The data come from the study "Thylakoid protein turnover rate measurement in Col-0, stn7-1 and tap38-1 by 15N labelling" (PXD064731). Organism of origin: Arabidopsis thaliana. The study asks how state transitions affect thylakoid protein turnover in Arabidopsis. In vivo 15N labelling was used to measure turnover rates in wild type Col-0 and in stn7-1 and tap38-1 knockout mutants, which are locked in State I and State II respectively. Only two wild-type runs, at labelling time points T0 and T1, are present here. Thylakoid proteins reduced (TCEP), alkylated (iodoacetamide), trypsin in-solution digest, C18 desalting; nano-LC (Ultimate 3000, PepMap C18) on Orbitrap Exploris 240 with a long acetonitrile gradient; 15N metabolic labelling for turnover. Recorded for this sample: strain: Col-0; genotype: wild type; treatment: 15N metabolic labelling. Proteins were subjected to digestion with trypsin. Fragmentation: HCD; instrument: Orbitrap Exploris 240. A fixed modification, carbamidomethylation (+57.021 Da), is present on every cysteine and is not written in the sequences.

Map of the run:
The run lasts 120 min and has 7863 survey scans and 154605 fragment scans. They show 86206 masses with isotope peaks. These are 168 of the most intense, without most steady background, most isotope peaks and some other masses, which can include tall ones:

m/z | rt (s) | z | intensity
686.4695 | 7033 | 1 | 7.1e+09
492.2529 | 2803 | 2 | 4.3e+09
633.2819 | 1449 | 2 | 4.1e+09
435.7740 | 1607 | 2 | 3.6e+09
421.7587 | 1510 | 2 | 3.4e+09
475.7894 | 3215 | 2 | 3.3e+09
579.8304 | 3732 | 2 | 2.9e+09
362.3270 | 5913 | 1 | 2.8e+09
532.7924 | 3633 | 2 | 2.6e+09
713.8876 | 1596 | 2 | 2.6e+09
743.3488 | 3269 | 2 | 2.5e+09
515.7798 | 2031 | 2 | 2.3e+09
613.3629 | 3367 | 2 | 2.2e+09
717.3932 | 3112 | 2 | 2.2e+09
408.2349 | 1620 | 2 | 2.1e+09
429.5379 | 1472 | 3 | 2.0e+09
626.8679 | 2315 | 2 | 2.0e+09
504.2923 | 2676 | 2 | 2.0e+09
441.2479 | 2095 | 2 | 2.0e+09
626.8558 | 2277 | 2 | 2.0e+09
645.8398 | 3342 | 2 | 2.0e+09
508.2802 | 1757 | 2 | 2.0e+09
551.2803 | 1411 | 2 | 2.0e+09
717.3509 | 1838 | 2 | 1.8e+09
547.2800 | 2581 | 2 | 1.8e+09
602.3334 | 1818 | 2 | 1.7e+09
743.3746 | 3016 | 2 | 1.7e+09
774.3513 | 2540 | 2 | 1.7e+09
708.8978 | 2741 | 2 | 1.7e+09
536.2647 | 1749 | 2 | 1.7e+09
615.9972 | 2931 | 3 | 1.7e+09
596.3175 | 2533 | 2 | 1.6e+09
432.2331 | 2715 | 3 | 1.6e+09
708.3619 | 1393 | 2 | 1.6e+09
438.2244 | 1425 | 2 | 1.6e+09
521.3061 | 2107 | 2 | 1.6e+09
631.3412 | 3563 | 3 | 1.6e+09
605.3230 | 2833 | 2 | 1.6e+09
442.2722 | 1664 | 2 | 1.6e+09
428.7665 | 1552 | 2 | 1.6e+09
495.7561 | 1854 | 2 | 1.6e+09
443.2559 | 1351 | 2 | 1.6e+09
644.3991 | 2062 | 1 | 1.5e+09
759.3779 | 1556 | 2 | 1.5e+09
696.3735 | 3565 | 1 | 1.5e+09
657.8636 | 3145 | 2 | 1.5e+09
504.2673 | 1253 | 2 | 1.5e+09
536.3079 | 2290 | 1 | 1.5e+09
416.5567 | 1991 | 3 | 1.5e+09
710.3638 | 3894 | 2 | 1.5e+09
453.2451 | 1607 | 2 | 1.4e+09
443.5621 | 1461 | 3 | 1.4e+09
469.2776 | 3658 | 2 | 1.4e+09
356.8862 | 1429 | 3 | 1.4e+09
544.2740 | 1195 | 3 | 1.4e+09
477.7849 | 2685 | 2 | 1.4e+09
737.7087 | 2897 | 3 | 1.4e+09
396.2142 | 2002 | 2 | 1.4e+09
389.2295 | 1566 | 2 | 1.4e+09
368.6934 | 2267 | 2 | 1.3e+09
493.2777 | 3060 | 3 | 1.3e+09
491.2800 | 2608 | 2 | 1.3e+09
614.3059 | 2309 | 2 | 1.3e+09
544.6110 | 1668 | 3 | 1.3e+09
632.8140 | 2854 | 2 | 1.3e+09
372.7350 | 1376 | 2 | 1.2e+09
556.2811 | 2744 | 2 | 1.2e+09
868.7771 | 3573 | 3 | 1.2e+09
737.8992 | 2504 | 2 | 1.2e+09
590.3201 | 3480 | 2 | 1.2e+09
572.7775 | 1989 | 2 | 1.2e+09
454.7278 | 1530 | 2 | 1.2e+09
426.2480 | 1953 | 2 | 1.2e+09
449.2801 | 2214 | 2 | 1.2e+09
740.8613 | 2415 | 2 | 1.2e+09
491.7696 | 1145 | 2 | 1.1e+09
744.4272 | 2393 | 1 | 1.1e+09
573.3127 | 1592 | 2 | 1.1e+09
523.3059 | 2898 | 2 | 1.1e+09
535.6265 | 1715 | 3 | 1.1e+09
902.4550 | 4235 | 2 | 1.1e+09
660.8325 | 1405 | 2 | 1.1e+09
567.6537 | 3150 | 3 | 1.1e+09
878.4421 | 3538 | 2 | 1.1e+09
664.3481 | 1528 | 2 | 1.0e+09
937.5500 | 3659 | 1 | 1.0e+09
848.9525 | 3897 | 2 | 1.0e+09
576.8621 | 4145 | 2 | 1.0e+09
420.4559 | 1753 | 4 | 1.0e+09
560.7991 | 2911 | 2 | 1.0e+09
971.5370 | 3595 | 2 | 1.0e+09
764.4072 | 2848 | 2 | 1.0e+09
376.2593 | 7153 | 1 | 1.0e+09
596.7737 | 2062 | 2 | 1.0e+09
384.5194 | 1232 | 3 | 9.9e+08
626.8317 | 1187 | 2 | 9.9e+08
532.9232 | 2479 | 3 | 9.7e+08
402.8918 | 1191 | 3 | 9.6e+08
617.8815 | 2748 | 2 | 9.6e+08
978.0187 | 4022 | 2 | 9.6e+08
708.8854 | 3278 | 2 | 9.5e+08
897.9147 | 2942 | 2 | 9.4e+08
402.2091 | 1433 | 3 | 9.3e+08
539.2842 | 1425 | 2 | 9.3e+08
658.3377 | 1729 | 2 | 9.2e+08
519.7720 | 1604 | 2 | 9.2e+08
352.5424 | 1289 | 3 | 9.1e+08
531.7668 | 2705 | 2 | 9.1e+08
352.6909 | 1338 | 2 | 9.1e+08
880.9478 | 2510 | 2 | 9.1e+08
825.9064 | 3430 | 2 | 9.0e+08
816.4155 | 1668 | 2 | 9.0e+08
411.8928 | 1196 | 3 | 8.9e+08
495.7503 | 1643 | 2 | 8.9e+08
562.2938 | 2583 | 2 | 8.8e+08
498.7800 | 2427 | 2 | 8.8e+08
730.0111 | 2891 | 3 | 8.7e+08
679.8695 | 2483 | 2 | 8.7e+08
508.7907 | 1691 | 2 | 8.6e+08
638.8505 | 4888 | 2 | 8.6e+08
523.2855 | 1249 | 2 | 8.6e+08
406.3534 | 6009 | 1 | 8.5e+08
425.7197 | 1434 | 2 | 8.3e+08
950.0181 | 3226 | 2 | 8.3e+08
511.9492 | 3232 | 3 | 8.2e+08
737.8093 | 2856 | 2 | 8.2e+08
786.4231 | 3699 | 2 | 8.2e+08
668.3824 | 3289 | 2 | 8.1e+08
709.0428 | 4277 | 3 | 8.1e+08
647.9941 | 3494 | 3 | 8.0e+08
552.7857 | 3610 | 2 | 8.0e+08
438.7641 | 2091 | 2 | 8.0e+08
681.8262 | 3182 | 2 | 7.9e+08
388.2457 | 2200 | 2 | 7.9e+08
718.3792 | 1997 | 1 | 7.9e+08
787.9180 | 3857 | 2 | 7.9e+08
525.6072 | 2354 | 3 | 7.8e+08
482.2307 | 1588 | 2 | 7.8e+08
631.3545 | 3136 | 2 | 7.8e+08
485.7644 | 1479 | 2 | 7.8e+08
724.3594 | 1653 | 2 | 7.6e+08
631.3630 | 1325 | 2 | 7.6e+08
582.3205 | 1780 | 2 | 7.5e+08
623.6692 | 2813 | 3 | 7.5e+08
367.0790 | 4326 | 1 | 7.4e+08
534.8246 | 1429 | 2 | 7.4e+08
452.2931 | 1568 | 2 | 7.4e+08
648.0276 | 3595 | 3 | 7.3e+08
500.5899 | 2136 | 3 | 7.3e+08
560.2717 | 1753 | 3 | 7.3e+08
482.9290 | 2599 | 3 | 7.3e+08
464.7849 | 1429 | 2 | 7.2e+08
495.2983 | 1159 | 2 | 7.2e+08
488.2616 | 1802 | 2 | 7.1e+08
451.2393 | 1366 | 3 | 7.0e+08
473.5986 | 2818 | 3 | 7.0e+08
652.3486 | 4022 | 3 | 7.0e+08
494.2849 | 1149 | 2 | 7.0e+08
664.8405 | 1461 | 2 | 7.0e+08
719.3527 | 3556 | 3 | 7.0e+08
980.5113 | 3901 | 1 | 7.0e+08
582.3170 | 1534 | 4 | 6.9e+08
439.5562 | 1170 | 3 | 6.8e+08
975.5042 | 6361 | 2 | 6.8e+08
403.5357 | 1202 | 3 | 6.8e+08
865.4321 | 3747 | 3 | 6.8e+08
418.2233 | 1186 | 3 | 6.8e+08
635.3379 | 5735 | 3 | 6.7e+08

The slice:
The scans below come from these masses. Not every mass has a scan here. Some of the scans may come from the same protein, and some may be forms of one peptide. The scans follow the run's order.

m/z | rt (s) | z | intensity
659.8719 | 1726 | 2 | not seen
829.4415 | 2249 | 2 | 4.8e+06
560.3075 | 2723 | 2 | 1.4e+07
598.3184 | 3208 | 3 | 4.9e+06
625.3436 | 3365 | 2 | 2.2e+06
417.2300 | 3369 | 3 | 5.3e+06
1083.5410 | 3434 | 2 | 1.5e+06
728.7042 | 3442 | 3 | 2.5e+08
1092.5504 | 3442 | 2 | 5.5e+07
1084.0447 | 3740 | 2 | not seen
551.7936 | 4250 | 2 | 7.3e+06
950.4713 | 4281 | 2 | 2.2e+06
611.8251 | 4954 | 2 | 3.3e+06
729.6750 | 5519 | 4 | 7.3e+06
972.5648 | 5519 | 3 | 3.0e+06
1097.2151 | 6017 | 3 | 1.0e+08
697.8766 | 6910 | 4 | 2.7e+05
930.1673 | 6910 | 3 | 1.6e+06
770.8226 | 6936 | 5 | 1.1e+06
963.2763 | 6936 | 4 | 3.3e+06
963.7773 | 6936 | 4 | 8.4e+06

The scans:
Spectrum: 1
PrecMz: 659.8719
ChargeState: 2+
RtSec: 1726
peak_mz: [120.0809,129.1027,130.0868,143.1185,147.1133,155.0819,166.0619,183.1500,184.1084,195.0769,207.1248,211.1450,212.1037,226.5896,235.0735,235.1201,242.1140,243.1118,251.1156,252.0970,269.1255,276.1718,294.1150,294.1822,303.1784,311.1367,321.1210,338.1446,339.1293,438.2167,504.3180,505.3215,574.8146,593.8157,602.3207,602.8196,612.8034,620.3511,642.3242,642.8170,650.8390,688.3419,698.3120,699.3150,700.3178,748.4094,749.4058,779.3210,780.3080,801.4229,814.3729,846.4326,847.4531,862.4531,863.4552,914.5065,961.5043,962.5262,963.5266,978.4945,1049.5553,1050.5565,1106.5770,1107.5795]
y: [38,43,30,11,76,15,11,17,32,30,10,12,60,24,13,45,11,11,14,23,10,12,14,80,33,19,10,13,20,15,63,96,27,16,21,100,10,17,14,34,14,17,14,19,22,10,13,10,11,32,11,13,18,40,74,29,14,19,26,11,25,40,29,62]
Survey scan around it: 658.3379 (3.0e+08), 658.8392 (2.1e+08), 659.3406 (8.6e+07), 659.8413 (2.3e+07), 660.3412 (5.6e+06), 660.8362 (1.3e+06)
Best match: GLPHLIVNGDQR (possible)
Source protein: Photosystem I reaction center subunit III, chloroplastic (PSAF, Q9SHE8), if the peptide is right
Assignments: 143.1185 a2, 303.1784 y2, 574.8146 y10++, 688.3419 y6, 801.4229 y7, 914.5065 y8

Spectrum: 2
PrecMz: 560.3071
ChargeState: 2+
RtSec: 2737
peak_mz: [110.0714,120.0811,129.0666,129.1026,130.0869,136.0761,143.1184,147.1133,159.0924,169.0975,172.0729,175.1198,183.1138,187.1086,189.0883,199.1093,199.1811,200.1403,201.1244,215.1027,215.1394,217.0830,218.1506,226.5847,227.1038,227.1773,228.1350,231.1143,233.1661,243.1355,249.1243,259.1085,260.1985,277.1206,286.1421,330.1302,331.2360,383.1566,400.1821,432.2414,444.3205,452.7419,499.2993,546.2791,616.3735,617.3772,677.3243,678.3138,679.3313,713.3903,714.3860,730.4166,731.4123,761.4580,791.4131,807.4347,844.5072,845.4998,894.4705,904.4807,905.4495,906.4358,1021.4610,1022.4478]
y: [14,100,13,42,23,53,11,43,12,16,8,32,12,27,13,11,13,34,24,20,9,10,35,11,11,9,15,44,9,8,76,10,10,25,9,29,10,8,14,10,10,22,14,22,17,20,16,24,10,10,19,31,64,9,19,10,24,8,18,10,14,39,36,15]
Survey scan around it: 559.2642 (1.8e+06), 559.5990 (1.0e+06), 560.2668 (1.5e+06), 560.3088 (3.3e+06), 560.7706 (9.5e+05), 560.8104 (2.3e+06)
Best match: EFLNGDLIAK (confident)
Source protein: Photosystem I reaction center subunit III, chloroplastic (PSAF, Q9SHE8)
Assignments: 120.0811 F immonium, 129.1026 y1-H2O, 130.0869 y1-NH3, 147.1133 y1, 200.1403 y2-H2O, 201.1244 y2-NH3, 218.1506 y2, 249.1243 a2, 259.1085 b2-H2O, 277.1206 b2, 286.1421 int GDL, 331.2360 y3, 400.1821 int LNGD, 444.3205 y4, 616.3735 y6, 713.3903 y7-NH3, 730.4166 y7
Probable second peptide in the scan: VDDLMNWAR, 2+, precursor 560.27. Ions: 175.1198 y1, 215.1027 b2, 330.1302 b3, 432.2414 y3, 546.2791 y4, 677.3243 y5

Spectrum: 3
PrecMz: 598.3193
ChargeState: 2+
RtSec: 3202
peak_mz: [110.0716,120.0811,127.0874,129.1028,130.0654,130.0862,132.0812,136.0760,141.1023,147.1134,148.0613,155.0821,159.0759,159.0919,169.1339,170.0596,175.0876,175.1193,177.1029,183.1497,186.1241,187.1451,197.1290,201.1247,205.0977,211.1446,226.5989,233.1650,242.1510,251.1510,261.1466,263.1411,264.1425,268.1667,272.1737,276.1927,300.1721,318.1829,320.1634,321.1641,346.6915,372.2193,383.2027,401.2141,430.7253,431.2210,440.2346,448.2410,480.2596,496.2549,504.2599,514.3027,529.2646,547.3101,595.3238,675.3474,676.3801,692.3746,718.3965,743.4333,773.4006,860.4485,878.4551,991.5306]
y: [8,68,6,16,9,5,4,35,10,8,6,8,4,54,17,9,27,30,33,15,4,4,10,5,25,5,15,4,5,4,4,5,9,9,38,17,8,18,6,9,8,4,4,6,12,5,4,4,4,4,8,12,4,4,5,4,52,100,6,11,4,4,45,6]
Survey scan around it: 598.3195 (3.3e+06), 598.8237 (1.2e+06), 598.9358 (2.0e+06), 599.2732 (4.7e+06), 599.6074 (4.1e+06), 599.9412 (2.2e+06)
Best match: GFIWP(+15.99)VAAYR (possible)
Source protein: Photosystem I reaction center subunit III, chloroplastic (PSAF, Q9SHE8), if the peptide is right
Assignments: 120.0811 F immonium, 136.0760 Y immonium, 159.0919 W immonium, 175.1193 y1, 177.1029 a2, 205.0977 b2, 242.1510 int VAA, 300.1721 b3-H2O, 318.1829 b3, 346.6915 y6++, 431.2210 y7-NH3++, 480.2596 y4, 504.2599 b4, 675.3474 y6-NH3, 692.3746 y6, 878.4551 y7, 991.5306 y8

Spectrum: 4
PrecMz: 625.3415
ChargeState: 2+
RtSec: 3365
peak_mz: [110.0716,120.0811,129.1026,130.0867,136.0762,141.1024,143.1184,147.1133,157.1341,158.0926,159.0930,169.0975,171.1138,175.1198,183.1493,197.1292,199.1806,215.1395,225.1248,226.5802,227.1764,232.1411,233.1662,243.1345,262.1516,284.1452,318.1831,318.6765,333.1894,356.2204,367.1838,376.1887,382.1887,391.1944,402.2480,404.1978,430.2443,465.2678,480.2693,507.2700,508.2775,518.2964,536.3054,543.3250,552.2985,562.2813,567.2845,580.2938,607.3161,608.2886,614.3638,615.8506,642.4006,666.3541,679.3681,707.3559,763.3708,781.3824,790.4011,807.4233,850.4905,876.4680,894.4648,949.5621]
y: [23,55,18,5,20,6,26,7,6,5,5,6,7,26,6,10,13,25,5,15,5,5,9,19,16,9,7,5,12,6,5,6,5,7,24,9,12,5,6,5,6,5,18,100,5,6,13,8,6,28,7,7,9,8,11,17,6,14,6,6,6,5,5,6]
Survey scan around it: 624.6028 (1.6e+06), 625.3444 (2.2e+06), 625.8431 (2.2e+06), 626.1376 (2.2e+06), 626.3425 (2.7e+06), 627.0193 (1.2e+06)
Best match: EIIIDVPLASR with an aluminium ion in place of three protons (+23.958 Da); the site is not settled (probable)
Source protein: Photosystem I reaction center subunit III, chloroplastic (PSAF, Q9SHE8)
Assignments: 158.0926 y1-NH3, 175.1198 y1, 197.1292 int VP, 199.1806 int II-CO, 215.1395 a2, 225.1248 b2-H2O, 227.1764 int II, 243.1345 b2, 262.1516 y2, 333.1894 y3, 356.2204 b3, 382.1887 y7-H2O++, 391.1944 y7++, 543.3250 y5, 580.2938 a5, 608.2886 b5, 642.4006 y6, 707.3559 b6, 763.3708 y7-H2O, 781.3824 y7, 894.4648 y8

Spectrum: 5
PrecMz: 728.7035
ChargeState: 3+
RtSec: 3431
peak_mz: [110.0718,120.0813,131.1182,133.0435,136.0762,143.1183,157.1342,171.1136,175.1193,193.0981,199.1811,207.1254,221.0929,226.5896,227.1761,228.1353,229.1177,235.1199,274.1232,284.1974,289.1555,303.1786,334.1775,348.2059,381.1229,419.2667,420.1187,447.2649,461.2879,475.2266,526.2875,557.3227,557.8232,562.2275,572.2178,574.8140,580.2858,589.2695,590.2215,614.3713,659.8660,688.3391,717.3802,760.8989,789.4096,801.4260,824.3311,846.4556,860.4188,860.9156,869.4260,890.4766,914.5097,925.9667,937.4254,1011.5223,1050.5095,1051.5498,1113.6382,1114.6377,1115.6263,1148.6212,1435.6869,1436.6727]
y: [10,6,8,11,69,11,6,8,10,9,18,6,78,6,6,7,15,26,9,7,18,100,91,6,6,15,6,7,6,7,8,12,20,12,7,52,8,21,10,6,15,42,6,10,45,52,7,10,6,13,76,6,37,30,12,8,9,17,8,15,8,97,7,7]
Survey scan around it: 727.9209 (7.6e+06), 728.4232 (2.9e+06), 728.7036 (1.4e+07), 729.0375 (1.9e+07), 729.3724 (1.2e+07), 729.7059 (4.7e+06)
Best match: YGLLCGSDGLPHLIVNGDQR (confident)
Source protein: Photosystem I reaction center subunit III, chloroplastic (PSAF, Q9SHE8)
Assignments: 110.0718 H immonium, 133.0435 C(cam) immonium, 136.0762 Y immonium, 143.1183 int GL-CO, 171.1136 int GL, 175.1193 y1, 193.0981 a2, 199.1811 int LL-CO, 207.1254 int PH-CO, 221.0929 b2, 227.1761 int LL, 235.1199 int PH, 274.1232 int LC, 284.1974 int GLL, 303.1786 y2, 334.1775 b3, 348.2059 int LPH, 419.2667 a4, 420.1187 int CGSD, 447.2649 b4, 461.2879 int LPHL, 475.2266 y4, 526.2875 y9++, 574.8140 y10++, 589.2695 y5, 659.8660 y12++, 688.3391 y6, 717.3802 y13++, 760.8989 y14++, 789.4096 y15++, 801.4260 y7, 860.4188 y16-H2O++, 860.9156 y16-NH3++, 869.4260 y16++, 914.5097 y8, 925.9667 y17++, 1148.6212 y10

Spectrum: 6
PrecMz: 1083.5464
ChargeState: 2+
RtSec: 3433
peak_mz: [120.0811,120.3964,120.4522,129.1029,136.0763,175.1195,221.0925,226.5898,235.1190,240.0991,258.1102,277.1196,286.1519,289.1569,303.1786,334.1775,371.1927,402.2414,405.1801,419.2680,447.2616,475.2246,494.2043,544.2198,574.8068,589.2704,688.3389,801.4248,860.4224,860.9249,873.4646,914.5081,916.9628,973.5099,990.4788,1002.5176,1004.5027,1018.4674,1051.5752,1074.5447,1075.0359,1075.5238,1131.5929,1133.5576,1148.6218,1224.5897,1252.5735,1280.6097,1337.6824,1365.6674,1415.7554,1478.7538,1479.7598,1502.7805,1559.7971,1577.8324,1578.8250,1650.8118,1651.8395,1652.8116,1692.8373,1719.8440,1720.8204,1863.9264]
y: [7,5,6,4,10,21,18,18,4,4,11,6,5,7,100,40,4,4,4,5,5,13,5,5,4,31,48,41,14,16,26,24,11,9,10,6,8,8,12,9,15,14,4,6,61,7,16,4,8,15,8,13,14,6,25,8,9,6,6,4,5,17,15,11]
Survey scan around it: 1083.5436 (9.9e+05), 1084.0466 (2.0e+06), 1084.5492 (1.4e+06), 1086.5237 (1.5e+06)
Against scan 5, this peptide measures about 18.01 Da lighter. Recurring here: that scan's y2, y4, y5, y6, y7, y8, y10 and y10++. Moved by the same mass, divided by the ion's charge: that scan's y16++ to 860.4224, y17++ to 916.9628.
Best match: YGLLCGSD(-18.01)GLPHLIVNGDQR (probable)
Source protein: Photosystem I reaction center subunit III, chloroplastic (PSAF, Q9SHE8)
Assignments: 136.0763 Y immonium, 175.1195 y1, 221.0925 b2, 235.1190 int PH, 286.1519 y2-NH3, 303.1786 y2, 334.1775 b3, 419.2680 a4, 447.2616 b4, 475.2246 y4, 574.8068 y10++, 589.2704 y5, 688.3389 y6, 801.4248 y7, 860.4224 y16++, 860.9249 y16++ iso1, 914.5081 y8, 916.9628 y17++, 973.5099 y18++, 990.4788 a10, 1018.4674 b10, 1051.5752 y9, 1074.5447 precursor-H2O++, 1075.0359 precursor-NH3++, 1131.5929 y10-NH3, 1148.6218 y10, 1224.5897 a12, 1252.5735 b12, 1365.6674 b13, 1415.7554 y13, 1478.7538 b14, 1479.7598 b14 iso1, 1502.7805 y14, 1559.7971 y15, 1577.8324 b15, 1578.8250 b15 iso1, 1719.8440 y16, 1863.9264 b18

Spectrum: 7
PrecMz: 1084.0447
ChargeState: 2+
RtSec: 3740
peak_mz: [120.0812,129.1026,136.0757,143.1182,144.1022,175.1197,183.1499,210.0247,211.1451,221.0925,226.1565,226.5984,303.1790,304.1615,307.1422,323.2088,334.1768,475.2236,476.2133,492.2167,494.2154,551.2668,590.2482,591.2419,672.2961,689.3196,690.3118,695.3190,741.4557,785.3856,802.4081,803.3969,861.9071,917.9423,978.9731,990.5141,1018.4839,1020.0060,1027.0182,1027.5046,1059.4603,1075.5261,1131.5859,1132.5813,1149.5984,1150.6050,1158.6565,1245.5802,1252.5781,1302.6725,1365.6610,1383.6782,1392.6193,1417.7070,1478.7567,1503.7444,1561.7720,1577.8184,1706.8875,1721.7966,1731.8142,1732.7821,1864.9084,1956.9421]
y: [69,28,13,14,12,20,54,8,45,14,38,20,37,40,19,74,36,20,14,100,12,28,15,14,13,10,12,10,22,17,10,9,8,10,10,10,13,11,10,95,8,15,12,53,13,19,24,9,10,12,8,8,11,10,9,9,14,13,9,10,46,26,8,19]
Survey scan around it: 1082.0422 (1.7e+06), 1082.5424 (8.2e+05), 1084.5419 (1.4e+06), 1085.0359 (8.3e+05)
Best match: YGLLCGSDGLPHLIVN(-17.03)GDQR (possible)
Source protein: Photosystem I reaction center subunit III, chloroplastic (PSAF, Q9SHE8), if the peptide is right
Assignments: 136.0757 Y immonium, 175.1197 y1, 221.0925 b2, 303.1790 y2, 334.1768 b3, 475.2236 y4, 1018.4839 b10-H2O, 1075.5261 precursor-NH3++, 1131.5859 y10, 1252.5781 b12-H2O, 1365.6610 b13-H2O, 1383.6782 b13, 1478.7567 b14-H2O, 1503.7444 y14, 1577.8184 b15-H2O, 1864.9084 b18

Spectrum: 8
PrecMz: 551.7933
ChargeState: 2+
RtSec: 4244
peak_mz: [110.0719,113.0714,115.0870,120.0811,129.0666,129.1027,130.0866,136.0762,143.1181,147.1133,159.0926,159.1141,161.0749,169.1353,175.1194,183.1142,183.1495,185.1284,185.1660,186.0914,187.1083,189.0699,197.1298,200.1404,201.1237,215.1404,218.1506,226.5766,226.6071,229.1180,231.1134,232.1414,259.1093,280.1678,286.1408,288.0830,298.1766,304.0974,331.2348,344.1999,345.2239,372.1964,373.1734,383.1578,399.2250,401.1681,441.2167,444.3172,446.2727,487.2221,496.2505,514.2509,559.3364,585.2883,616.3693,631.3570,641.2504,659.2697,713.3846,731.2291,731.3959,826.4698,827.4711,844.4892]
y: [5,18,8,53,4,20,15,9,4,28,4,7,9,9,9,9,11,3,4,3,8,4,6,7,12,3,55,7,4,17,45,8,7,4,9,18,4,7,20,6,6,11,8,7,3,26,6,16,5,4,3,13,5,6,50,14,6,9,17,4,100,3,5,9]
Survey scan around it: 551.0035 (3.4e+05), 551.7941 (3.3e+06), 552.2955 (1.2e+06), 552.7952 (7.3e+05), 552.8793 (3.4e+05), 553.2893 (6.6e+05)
Against scan 2, the neutral mass is about 17.03 Da lighter. The peaks in common include scan 2's y1, y2, y3, y4 and y6. Shifted by that mass: that scan's y7 to 713.3846.
Best match: EFLN(-17.03)GDLIAK (likely)
Source protein: Photosystem I reaction center subunit III, chloroplastic (PSAF, Q9SHE8), if the peptide is right
Assignments: 120.0811 F immonium, 129.1027 y1-H2O, 130.0866 y1-NH3, 147.1133 y1, 200.1404 y2-H2O, 201.1237 y2-NH3, 218.1506 y2, 259.1093 b2-H2O, 286.1408 int GDL, 331.2348 y3, 372.1964 b3-H2O, 383.1578 int LN(-17.03)GD, 399.2250 int GDLI, 444.3172 y4, 487.2221 b4, 616.3693 y6, 659.2697 b6, 713.3846 y7, 826.4698 y8

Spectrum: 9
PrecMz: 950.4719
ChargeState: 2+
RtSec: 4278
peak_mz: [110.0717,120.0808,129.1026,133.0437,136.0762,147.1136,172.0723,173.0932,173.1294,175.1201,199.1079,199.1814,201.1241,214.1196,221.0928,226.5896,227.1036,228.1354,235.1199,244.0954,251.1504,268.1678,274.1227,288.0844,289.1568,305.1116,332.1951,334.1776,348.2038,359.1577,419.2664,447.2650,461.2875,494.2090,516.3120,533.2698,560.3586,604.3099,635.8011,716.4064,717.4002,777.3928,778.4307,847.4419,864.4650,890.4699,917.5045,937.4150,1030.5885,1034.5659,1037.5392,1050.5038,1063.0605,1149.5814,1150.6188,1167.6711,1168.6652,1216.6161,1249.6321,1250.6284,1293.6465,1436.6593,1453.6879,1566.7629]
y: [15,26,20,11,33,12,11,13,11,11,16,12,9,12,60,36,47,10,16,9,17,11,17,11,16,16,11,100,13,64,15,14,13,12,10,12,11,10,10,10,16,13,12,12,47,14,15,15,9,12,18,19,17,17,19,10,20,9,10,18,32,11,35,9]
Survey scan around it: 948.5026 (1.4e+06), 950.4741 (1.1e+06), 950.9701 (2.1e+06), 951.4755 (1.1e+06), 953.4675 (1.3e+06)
Compared with scan 5, the neutral mass is about 284.16 Da lighter. Recurring here: that scan's b2, b3 and b4. Shifted by that mass: that scan's y5 to 305.1116 (y3 here), y10 to 864.4650 (y8 here).
Best match: YGLLCGSDGLPHLIVNGD (confident)
Source protein: Photosystem I reaction center subunit III, chloroplastic (PSAF, Q9SHE8)
Assignments: 110.0717 H immonium, 133.0437 C(cam) immonium, 136.0762 Y immonium, 221.0928 b2, 268.1678 int GLP, 288.0844 y3-NH3, 305.1116 y3, 334.1776 b3, 348.2038 int LPH, 419.2664 a4, 447.2650 b4, 461.2875 int LPHL, 560.3586 int PHLIV, 635.8011 b12++, 847.4419 y8-NH3, 864.4650 y8, 1034.5659 y10, 1149.5814 y11, 1293.6465 y13, 1436.6593 y14-NH3, 1453.6879 y14, 1566.7629 y15

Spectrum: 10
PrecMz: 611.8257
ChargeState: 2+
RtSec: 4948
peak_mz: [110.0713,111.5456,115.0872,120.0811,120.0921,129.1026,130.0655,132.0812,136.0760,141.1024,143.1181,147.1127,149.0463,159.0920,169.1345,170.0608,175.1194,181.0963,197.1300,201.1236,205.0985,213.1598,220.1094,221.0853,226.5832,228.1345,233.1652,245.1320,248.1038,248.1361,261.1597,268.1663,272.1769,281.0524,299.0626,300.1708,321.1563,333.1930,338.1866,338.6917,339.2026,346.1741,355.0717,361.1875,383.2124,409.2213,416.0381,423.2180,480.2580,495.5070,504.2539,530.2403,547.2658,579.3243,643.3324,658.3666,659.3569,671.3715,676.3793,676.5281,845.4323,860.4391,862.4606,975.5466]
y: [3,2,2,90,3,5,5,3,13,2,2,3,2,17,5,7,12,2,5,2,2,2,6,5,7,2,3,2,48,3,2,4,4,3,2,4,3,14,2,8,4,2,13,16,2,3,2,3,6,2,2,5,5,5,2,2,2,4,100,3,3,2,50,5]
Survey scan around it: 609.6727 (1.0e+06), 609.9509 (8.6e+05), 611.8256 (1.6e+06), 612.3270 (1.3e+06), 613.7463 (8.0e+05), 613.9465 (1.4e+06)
Best match: (+43.01)-GFIWPVAAYR (probable)
Source protein: Photosystem I reaction center subunit III, chloroplastic (PSAF, Q9SHE8)
Assignments: 120.0811 F immonium, 136.0760 Y immonium, 159.0920 W immonium, 169.1345 int PV-CO, 175.1194 y1, 197.1300 int PV, 220.1094 a2, 233.1652 int FI-CO, 248.1038 b2, 261.1597 int FI, 268.1663 int PVA, 272.1769 int IW-CO, 300.1708 int IW, 321.1563 y2-NH3, 333.1930 a3, 338.1866 y2, 338.6917 y6++, 339.2026 int PVAA, 361.1875 b3, 409.2213 y3, 423.2180 y7-NH3++, 480.2580 y4, 547.2658 b4, 579.3243 y5, 659.3569 y6-NH3, 676.3793 y6, 845.4323 y7-NH3, 862.4606 y7, 975.5466 y8

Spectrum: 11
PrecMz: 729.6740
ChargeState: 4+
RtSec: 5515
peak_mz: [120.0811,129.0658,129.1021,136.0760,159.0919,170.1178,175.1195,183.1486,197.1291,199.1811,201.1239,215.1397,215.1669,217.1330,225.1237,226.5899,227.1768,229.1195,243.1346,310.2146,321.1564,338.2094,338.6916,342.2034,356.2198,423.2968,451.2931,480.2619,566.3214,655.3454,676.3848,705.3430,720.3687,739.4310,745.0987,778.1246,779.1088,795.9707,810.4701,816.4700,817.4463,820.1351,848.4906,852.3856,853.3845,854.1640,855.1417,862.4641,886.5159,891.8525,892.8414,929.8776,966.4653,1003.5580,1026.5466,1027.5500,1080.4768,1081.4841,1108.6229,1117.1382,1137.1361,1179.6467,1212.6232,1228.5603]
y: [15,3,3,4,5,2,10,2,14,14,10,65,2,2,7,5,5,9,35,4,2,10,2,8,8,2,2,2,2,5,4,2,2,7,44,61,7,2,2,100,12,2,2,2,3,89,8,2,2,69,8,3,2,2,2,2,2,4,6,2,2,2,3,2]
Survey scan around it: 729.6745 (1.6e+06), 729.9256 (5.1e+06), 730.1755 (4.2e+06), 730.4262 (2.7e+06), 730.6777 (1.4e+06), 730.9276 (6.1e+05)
Relative to scan 4, the neutral mass is about 1666.00 Da heavier. The peaks in common include that scan's b2, b3 and y1.
Best match: EIIIDVPLASRIIFRGFIWPVAAYR (probable)
Source protein: Photosystem I reaction center subunit III, chloroplastic (PSAF, Q9SHE8)
Assignments: 120.0811 F immonium, 136.0760 Y immonium, 159.0919 W immonium, 175.1195 y1, 197.1291 int VP, 199.1811 int II-CO, 201.1239 int ID-CO, 215.1397 a2, 225.1237 b2-H2O, 227.1768 int II, 229.1195 int ID, 243.1346 b2, 310.2146 int VPL, 321.1564 y2-NH3, 338.2094 b3-H2O, 338.6916 y6++, 342.2034 int IID, 356.2198 b3, 451.2931 b4-H2O, 480.2619 y4, 566.3214 b5-H2O, 676.3848 y6, 745.0987 y19+++, 778.1246 y20+++, 816.4700 y21+++, 854.1640 y22+++, 862.4641 y7, 891.8525 y23+++, 1003.5580 y17-NH3++, 1108.6229 y19-NH3++, 1117.1382 y19++, 1179.6467 y10

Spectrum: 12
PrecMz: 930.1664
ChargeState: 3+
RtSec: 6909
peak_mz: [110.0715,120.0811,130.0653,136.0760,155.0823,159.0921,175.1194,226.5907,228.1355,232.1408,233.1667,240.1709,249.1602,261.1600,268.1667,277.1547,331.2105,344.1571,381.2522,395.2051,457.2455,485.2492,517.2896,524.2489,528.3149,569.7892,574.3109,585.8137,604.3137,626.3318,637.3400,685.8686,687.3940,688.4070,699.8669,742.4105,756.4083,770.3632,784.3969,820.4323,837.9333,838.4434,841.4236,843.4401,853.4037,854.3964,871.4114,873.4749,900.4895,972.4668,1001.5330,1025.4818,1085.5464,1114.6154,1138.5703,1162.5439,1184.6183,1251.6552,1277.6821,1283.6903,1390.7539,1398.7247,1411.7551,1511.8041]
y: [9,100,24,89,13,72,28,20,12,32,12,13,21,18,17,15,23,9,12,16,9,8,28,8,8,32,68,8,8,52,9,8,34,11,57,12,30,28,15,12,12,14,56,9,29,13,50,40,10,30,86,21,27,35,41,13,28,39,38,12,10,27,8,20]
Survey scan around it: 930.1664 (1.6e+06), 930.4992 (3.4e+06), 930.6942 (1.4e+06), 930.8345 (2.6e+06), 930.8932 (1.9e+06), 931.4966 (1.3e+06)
Best match: HWGEFITPGILFLYIAGWIGWVGR (confident)
Source protein: Photosystem I reaction center subunit III, chloroplastic (PSAF, Q9SHE8)
Assignments: 110.0715 H immonium, 120.0811 F immonium, 136.0760 Y immonium, 155.0823 int PG, 159.0921 W immonium, 175.1194 y1, 232.1408 y2, 233.1667 int FI-CO, 249.1602 int LY-CO, 261.1600 int FI, 268.1667 int PGI, 277.1547 int LY, 331.2105 y3, 381.2522 int PGIL, 517.2896 y4, 569.7892 b10++, 574.3109 y5, 626.3318 b11++, 687.3940 y6, 699.8669 b12++, 756.4083 b13++, 770.3632 b6, 837.9333 b14++, 853.4037 b7-H2O, 871.4114 b7, 873.4749 y7, 1001.5330 y9, 1025.4818 b9, 1114.6154 y10, 1138.5703 b10, 1251.6552 b11, 1277.6821 y11, 1390.7539 y12, 1398.7247 b12, 1511.8041 b13

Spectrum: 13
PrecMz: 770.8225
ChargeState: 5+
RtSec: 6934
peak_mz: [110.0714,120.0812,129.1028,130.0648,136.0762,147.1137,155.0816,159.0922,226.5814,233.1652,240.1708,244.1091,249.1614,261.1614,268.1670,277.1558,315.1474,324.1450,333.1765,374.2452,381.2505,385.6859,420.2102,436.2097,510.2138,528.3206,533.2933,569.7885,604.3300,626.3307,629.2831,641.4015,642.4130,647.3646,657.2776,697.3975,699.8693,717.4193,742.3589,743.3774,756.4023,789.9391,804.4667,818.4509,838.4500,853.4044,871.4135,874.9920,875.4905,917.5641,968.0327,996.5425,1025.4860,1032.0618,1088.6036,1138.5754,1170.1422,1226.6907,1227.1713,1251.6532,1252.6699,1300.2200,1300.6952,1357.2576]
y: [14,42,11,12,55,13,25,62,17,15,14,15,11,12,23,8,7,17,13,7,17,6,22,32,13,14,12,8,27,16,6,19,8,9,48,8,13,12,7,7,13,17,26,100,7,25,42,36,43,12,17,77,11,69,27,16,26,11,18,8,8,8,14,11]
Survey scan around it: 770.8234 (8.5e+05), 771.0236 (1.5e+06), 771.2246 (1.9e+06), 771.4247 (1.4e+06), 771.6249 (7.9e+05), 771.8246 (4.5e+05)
Against scan 12, the neutral mass is about 1061.60 Da heavier. Recurring here: that scan's b7, b9, b10, b10++, b11, b11++, b12++ and b13++.
Best match: HWGEFITPGILFLYIAGWIGWVGRSYLIAISGEK (confident)
Source protein: Photosystem I reaction center subunit III, chloroplastic (PSAF, Q9SHE8)
Assignments: 110.0714 H immonium, 120.0812 F immonium, 129.1028 y1-H2O, 136.0762 Y immonium, 147.1137 y1, 155.0816 int PG, 159.0922 W immonium, 233.1652 int FI-CO, 244.1091 int WG, 249.1614 int LY-CO, 261.1614 int FI, 268.1670 int PGI, 277.1558 int LY, 315.1474 int AGW, 324.1450 b2, 333.1765 y3, 374.2452 int ILF, 381.2505 int PGIL, 385.6859 b6++, 420.2102 y4, 436.2097 b7++, 510.2138 b4, 528.3206 int PGILF, 533.2933 y5, 569.7885 b10++, 604.3300 y6, 626.3307 b11++, 629.2831 a5, 641.4015 int PGILFL, 647.3646 y12++, 657.2776 b5, 699.8693 b12++, 717.4193 y7, 756.4023 b13++, 789.9391 y14++, 818.4509 y15++, 853.4044 b7-H2O, 871.4135 b7, 874.9920 y16++, 875.4905 y16++ iso1, 968.0327 y17++, 996.5425 y18++, 1025.4860 b9, 1032.0618 y19++, 1088.6036 y20++, 1138.5754 b10, 1170.1422 y21++, 1226.6907 y22++, 1251.6532 b11, 1300.2200 y23++

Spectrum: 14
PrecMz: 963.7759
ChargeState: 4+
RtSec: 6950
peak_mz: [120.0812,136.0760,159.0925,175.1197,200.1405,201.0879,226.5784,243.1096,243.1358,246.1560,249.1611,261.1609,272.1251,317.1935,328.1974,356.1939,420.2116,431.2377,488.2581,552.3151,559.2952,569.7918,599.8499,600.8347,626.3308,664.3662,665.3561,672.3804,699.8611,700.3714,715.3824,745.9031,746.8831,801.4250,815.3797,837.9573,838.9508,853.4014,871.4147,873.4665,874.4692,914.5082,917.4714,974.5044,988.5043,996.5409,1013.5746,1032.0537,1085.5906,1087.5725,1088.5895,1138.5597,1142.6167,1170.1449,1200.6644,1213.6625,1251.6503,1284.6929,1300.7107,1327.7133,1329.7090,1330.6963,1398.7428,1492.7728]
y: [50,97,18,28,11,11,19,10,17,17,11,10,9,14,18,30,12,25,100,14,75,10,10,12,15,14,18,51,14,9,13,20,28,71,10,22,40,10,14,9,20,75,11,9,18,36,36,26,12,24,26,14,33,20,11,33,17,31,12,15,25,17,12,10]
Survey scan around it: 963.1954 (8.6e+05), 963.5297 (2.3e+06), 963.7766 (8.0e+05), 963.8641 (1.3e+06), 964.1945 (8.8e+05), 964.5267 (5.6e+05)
Best match: HWGEFITPGILFLYIAGWIGWVGRSYLIAISGEK selected as M+2 (probable)
Source protein: Photosystem I reaction center subunit III, chloroplastic (PSAF, Q9SHE8)
Assignments: 120.0812 F immonium, 136.0760 Y immonium, 159.0925 W immonium, 420.2116 y4, 569.7918 b10++, 626.3308 b11++, 699.8611 b12++, 853.4014 b7-H2O, 871.4147 b7, 996.5409 y18++, 1032.0537 y19++, 1088.5895 y20++, 1138.5597 b10, 1170.1449 y21++, 1251.6503 b11, 1398.7428 b12

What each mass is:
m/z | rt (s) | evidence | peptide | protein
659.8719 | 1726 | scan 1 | GLPHLIVNGDQR (uncertain) | PSAF, if the peptide is right
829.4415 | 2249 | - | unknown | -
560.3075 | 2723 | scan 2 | EFLNGDLIAK | PSAF
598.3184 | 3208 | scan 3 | GFIWP(+15.99)VAAYR (only a guess) | PSAF, if the peptide is right
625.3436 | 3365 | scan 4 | EIIIDVPLASR, carrying an aluminium ion in place of three protons (+23.958 Da) at an undetermined site | PSAF
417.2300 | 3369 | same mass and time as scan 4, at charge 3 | EIIIDVPLASR with an aluminium ion in place of three protons (+23.958 Da); the site is not settled | PSAF
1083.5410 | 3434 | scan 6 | YGLLCGSD(-18.01)GLPHLIVNGDQR | PSAF
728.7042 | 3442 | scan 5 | YGLLCGSDGLPHLIVNGDQR | PSAF
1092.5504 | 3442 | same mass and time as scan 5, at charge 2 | YGLLCGSDGLPHLIVNGDQR | PSAF
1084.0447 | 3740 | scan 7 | YGLLCGSDGLPHLIVN(-17.03)GDQR (only a guess) | PSAF, if the peptide is right
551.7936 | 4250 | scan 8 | EFLN(-17.03)GDLIAK (uncertain) | PSAF, if the peptide is right
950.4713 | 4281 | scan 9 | YGLLCGSDGLPHLIVNGD | PSAF
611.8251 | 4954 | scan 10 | (+43.01)-GFIWPVAAYR | PSAF
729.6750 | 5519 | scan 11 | EIIIDVPLASRIIFRGFIWPVAAYR | PSAF
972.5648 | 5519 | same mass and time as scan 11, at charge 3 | EIIIDVPLASRIIFRGFIWPVAAYR | PSAF
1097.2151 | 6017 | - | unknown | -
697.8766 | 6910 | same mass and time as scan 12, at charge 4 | HWGEFITPGILFLYIAGWIGWVGR | PSAF
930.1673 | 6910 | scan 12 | HWGEFITPGILFLYIAGWIGWVGR | PSAF
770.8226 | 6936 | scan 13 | HWGEFITPGILFLYIAGWIGWVGRSYLIAISGEK | PSAF
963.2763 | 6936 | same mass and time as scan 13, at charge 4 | HWGEFITPGILFLYIAGWIGWVGRSYLIAISGEK | PSAF
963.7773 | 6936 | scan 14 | HWGEFITPGILFLYIAGWIGWVGRSYLIAISGEK selected as M+2 | PSAF

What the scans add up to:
- Scans 2, 4, 5, 6, 9, 10, 11, 12, 13 and 14: 8 peptides of Photosystem I reaction center subunit III, chloroplastic (PSAF, Q9SHE8). These scans cover residues 126-179 and 185-219 of its 221 residues. Scans 1, 3, 7 and 8 may belong here too.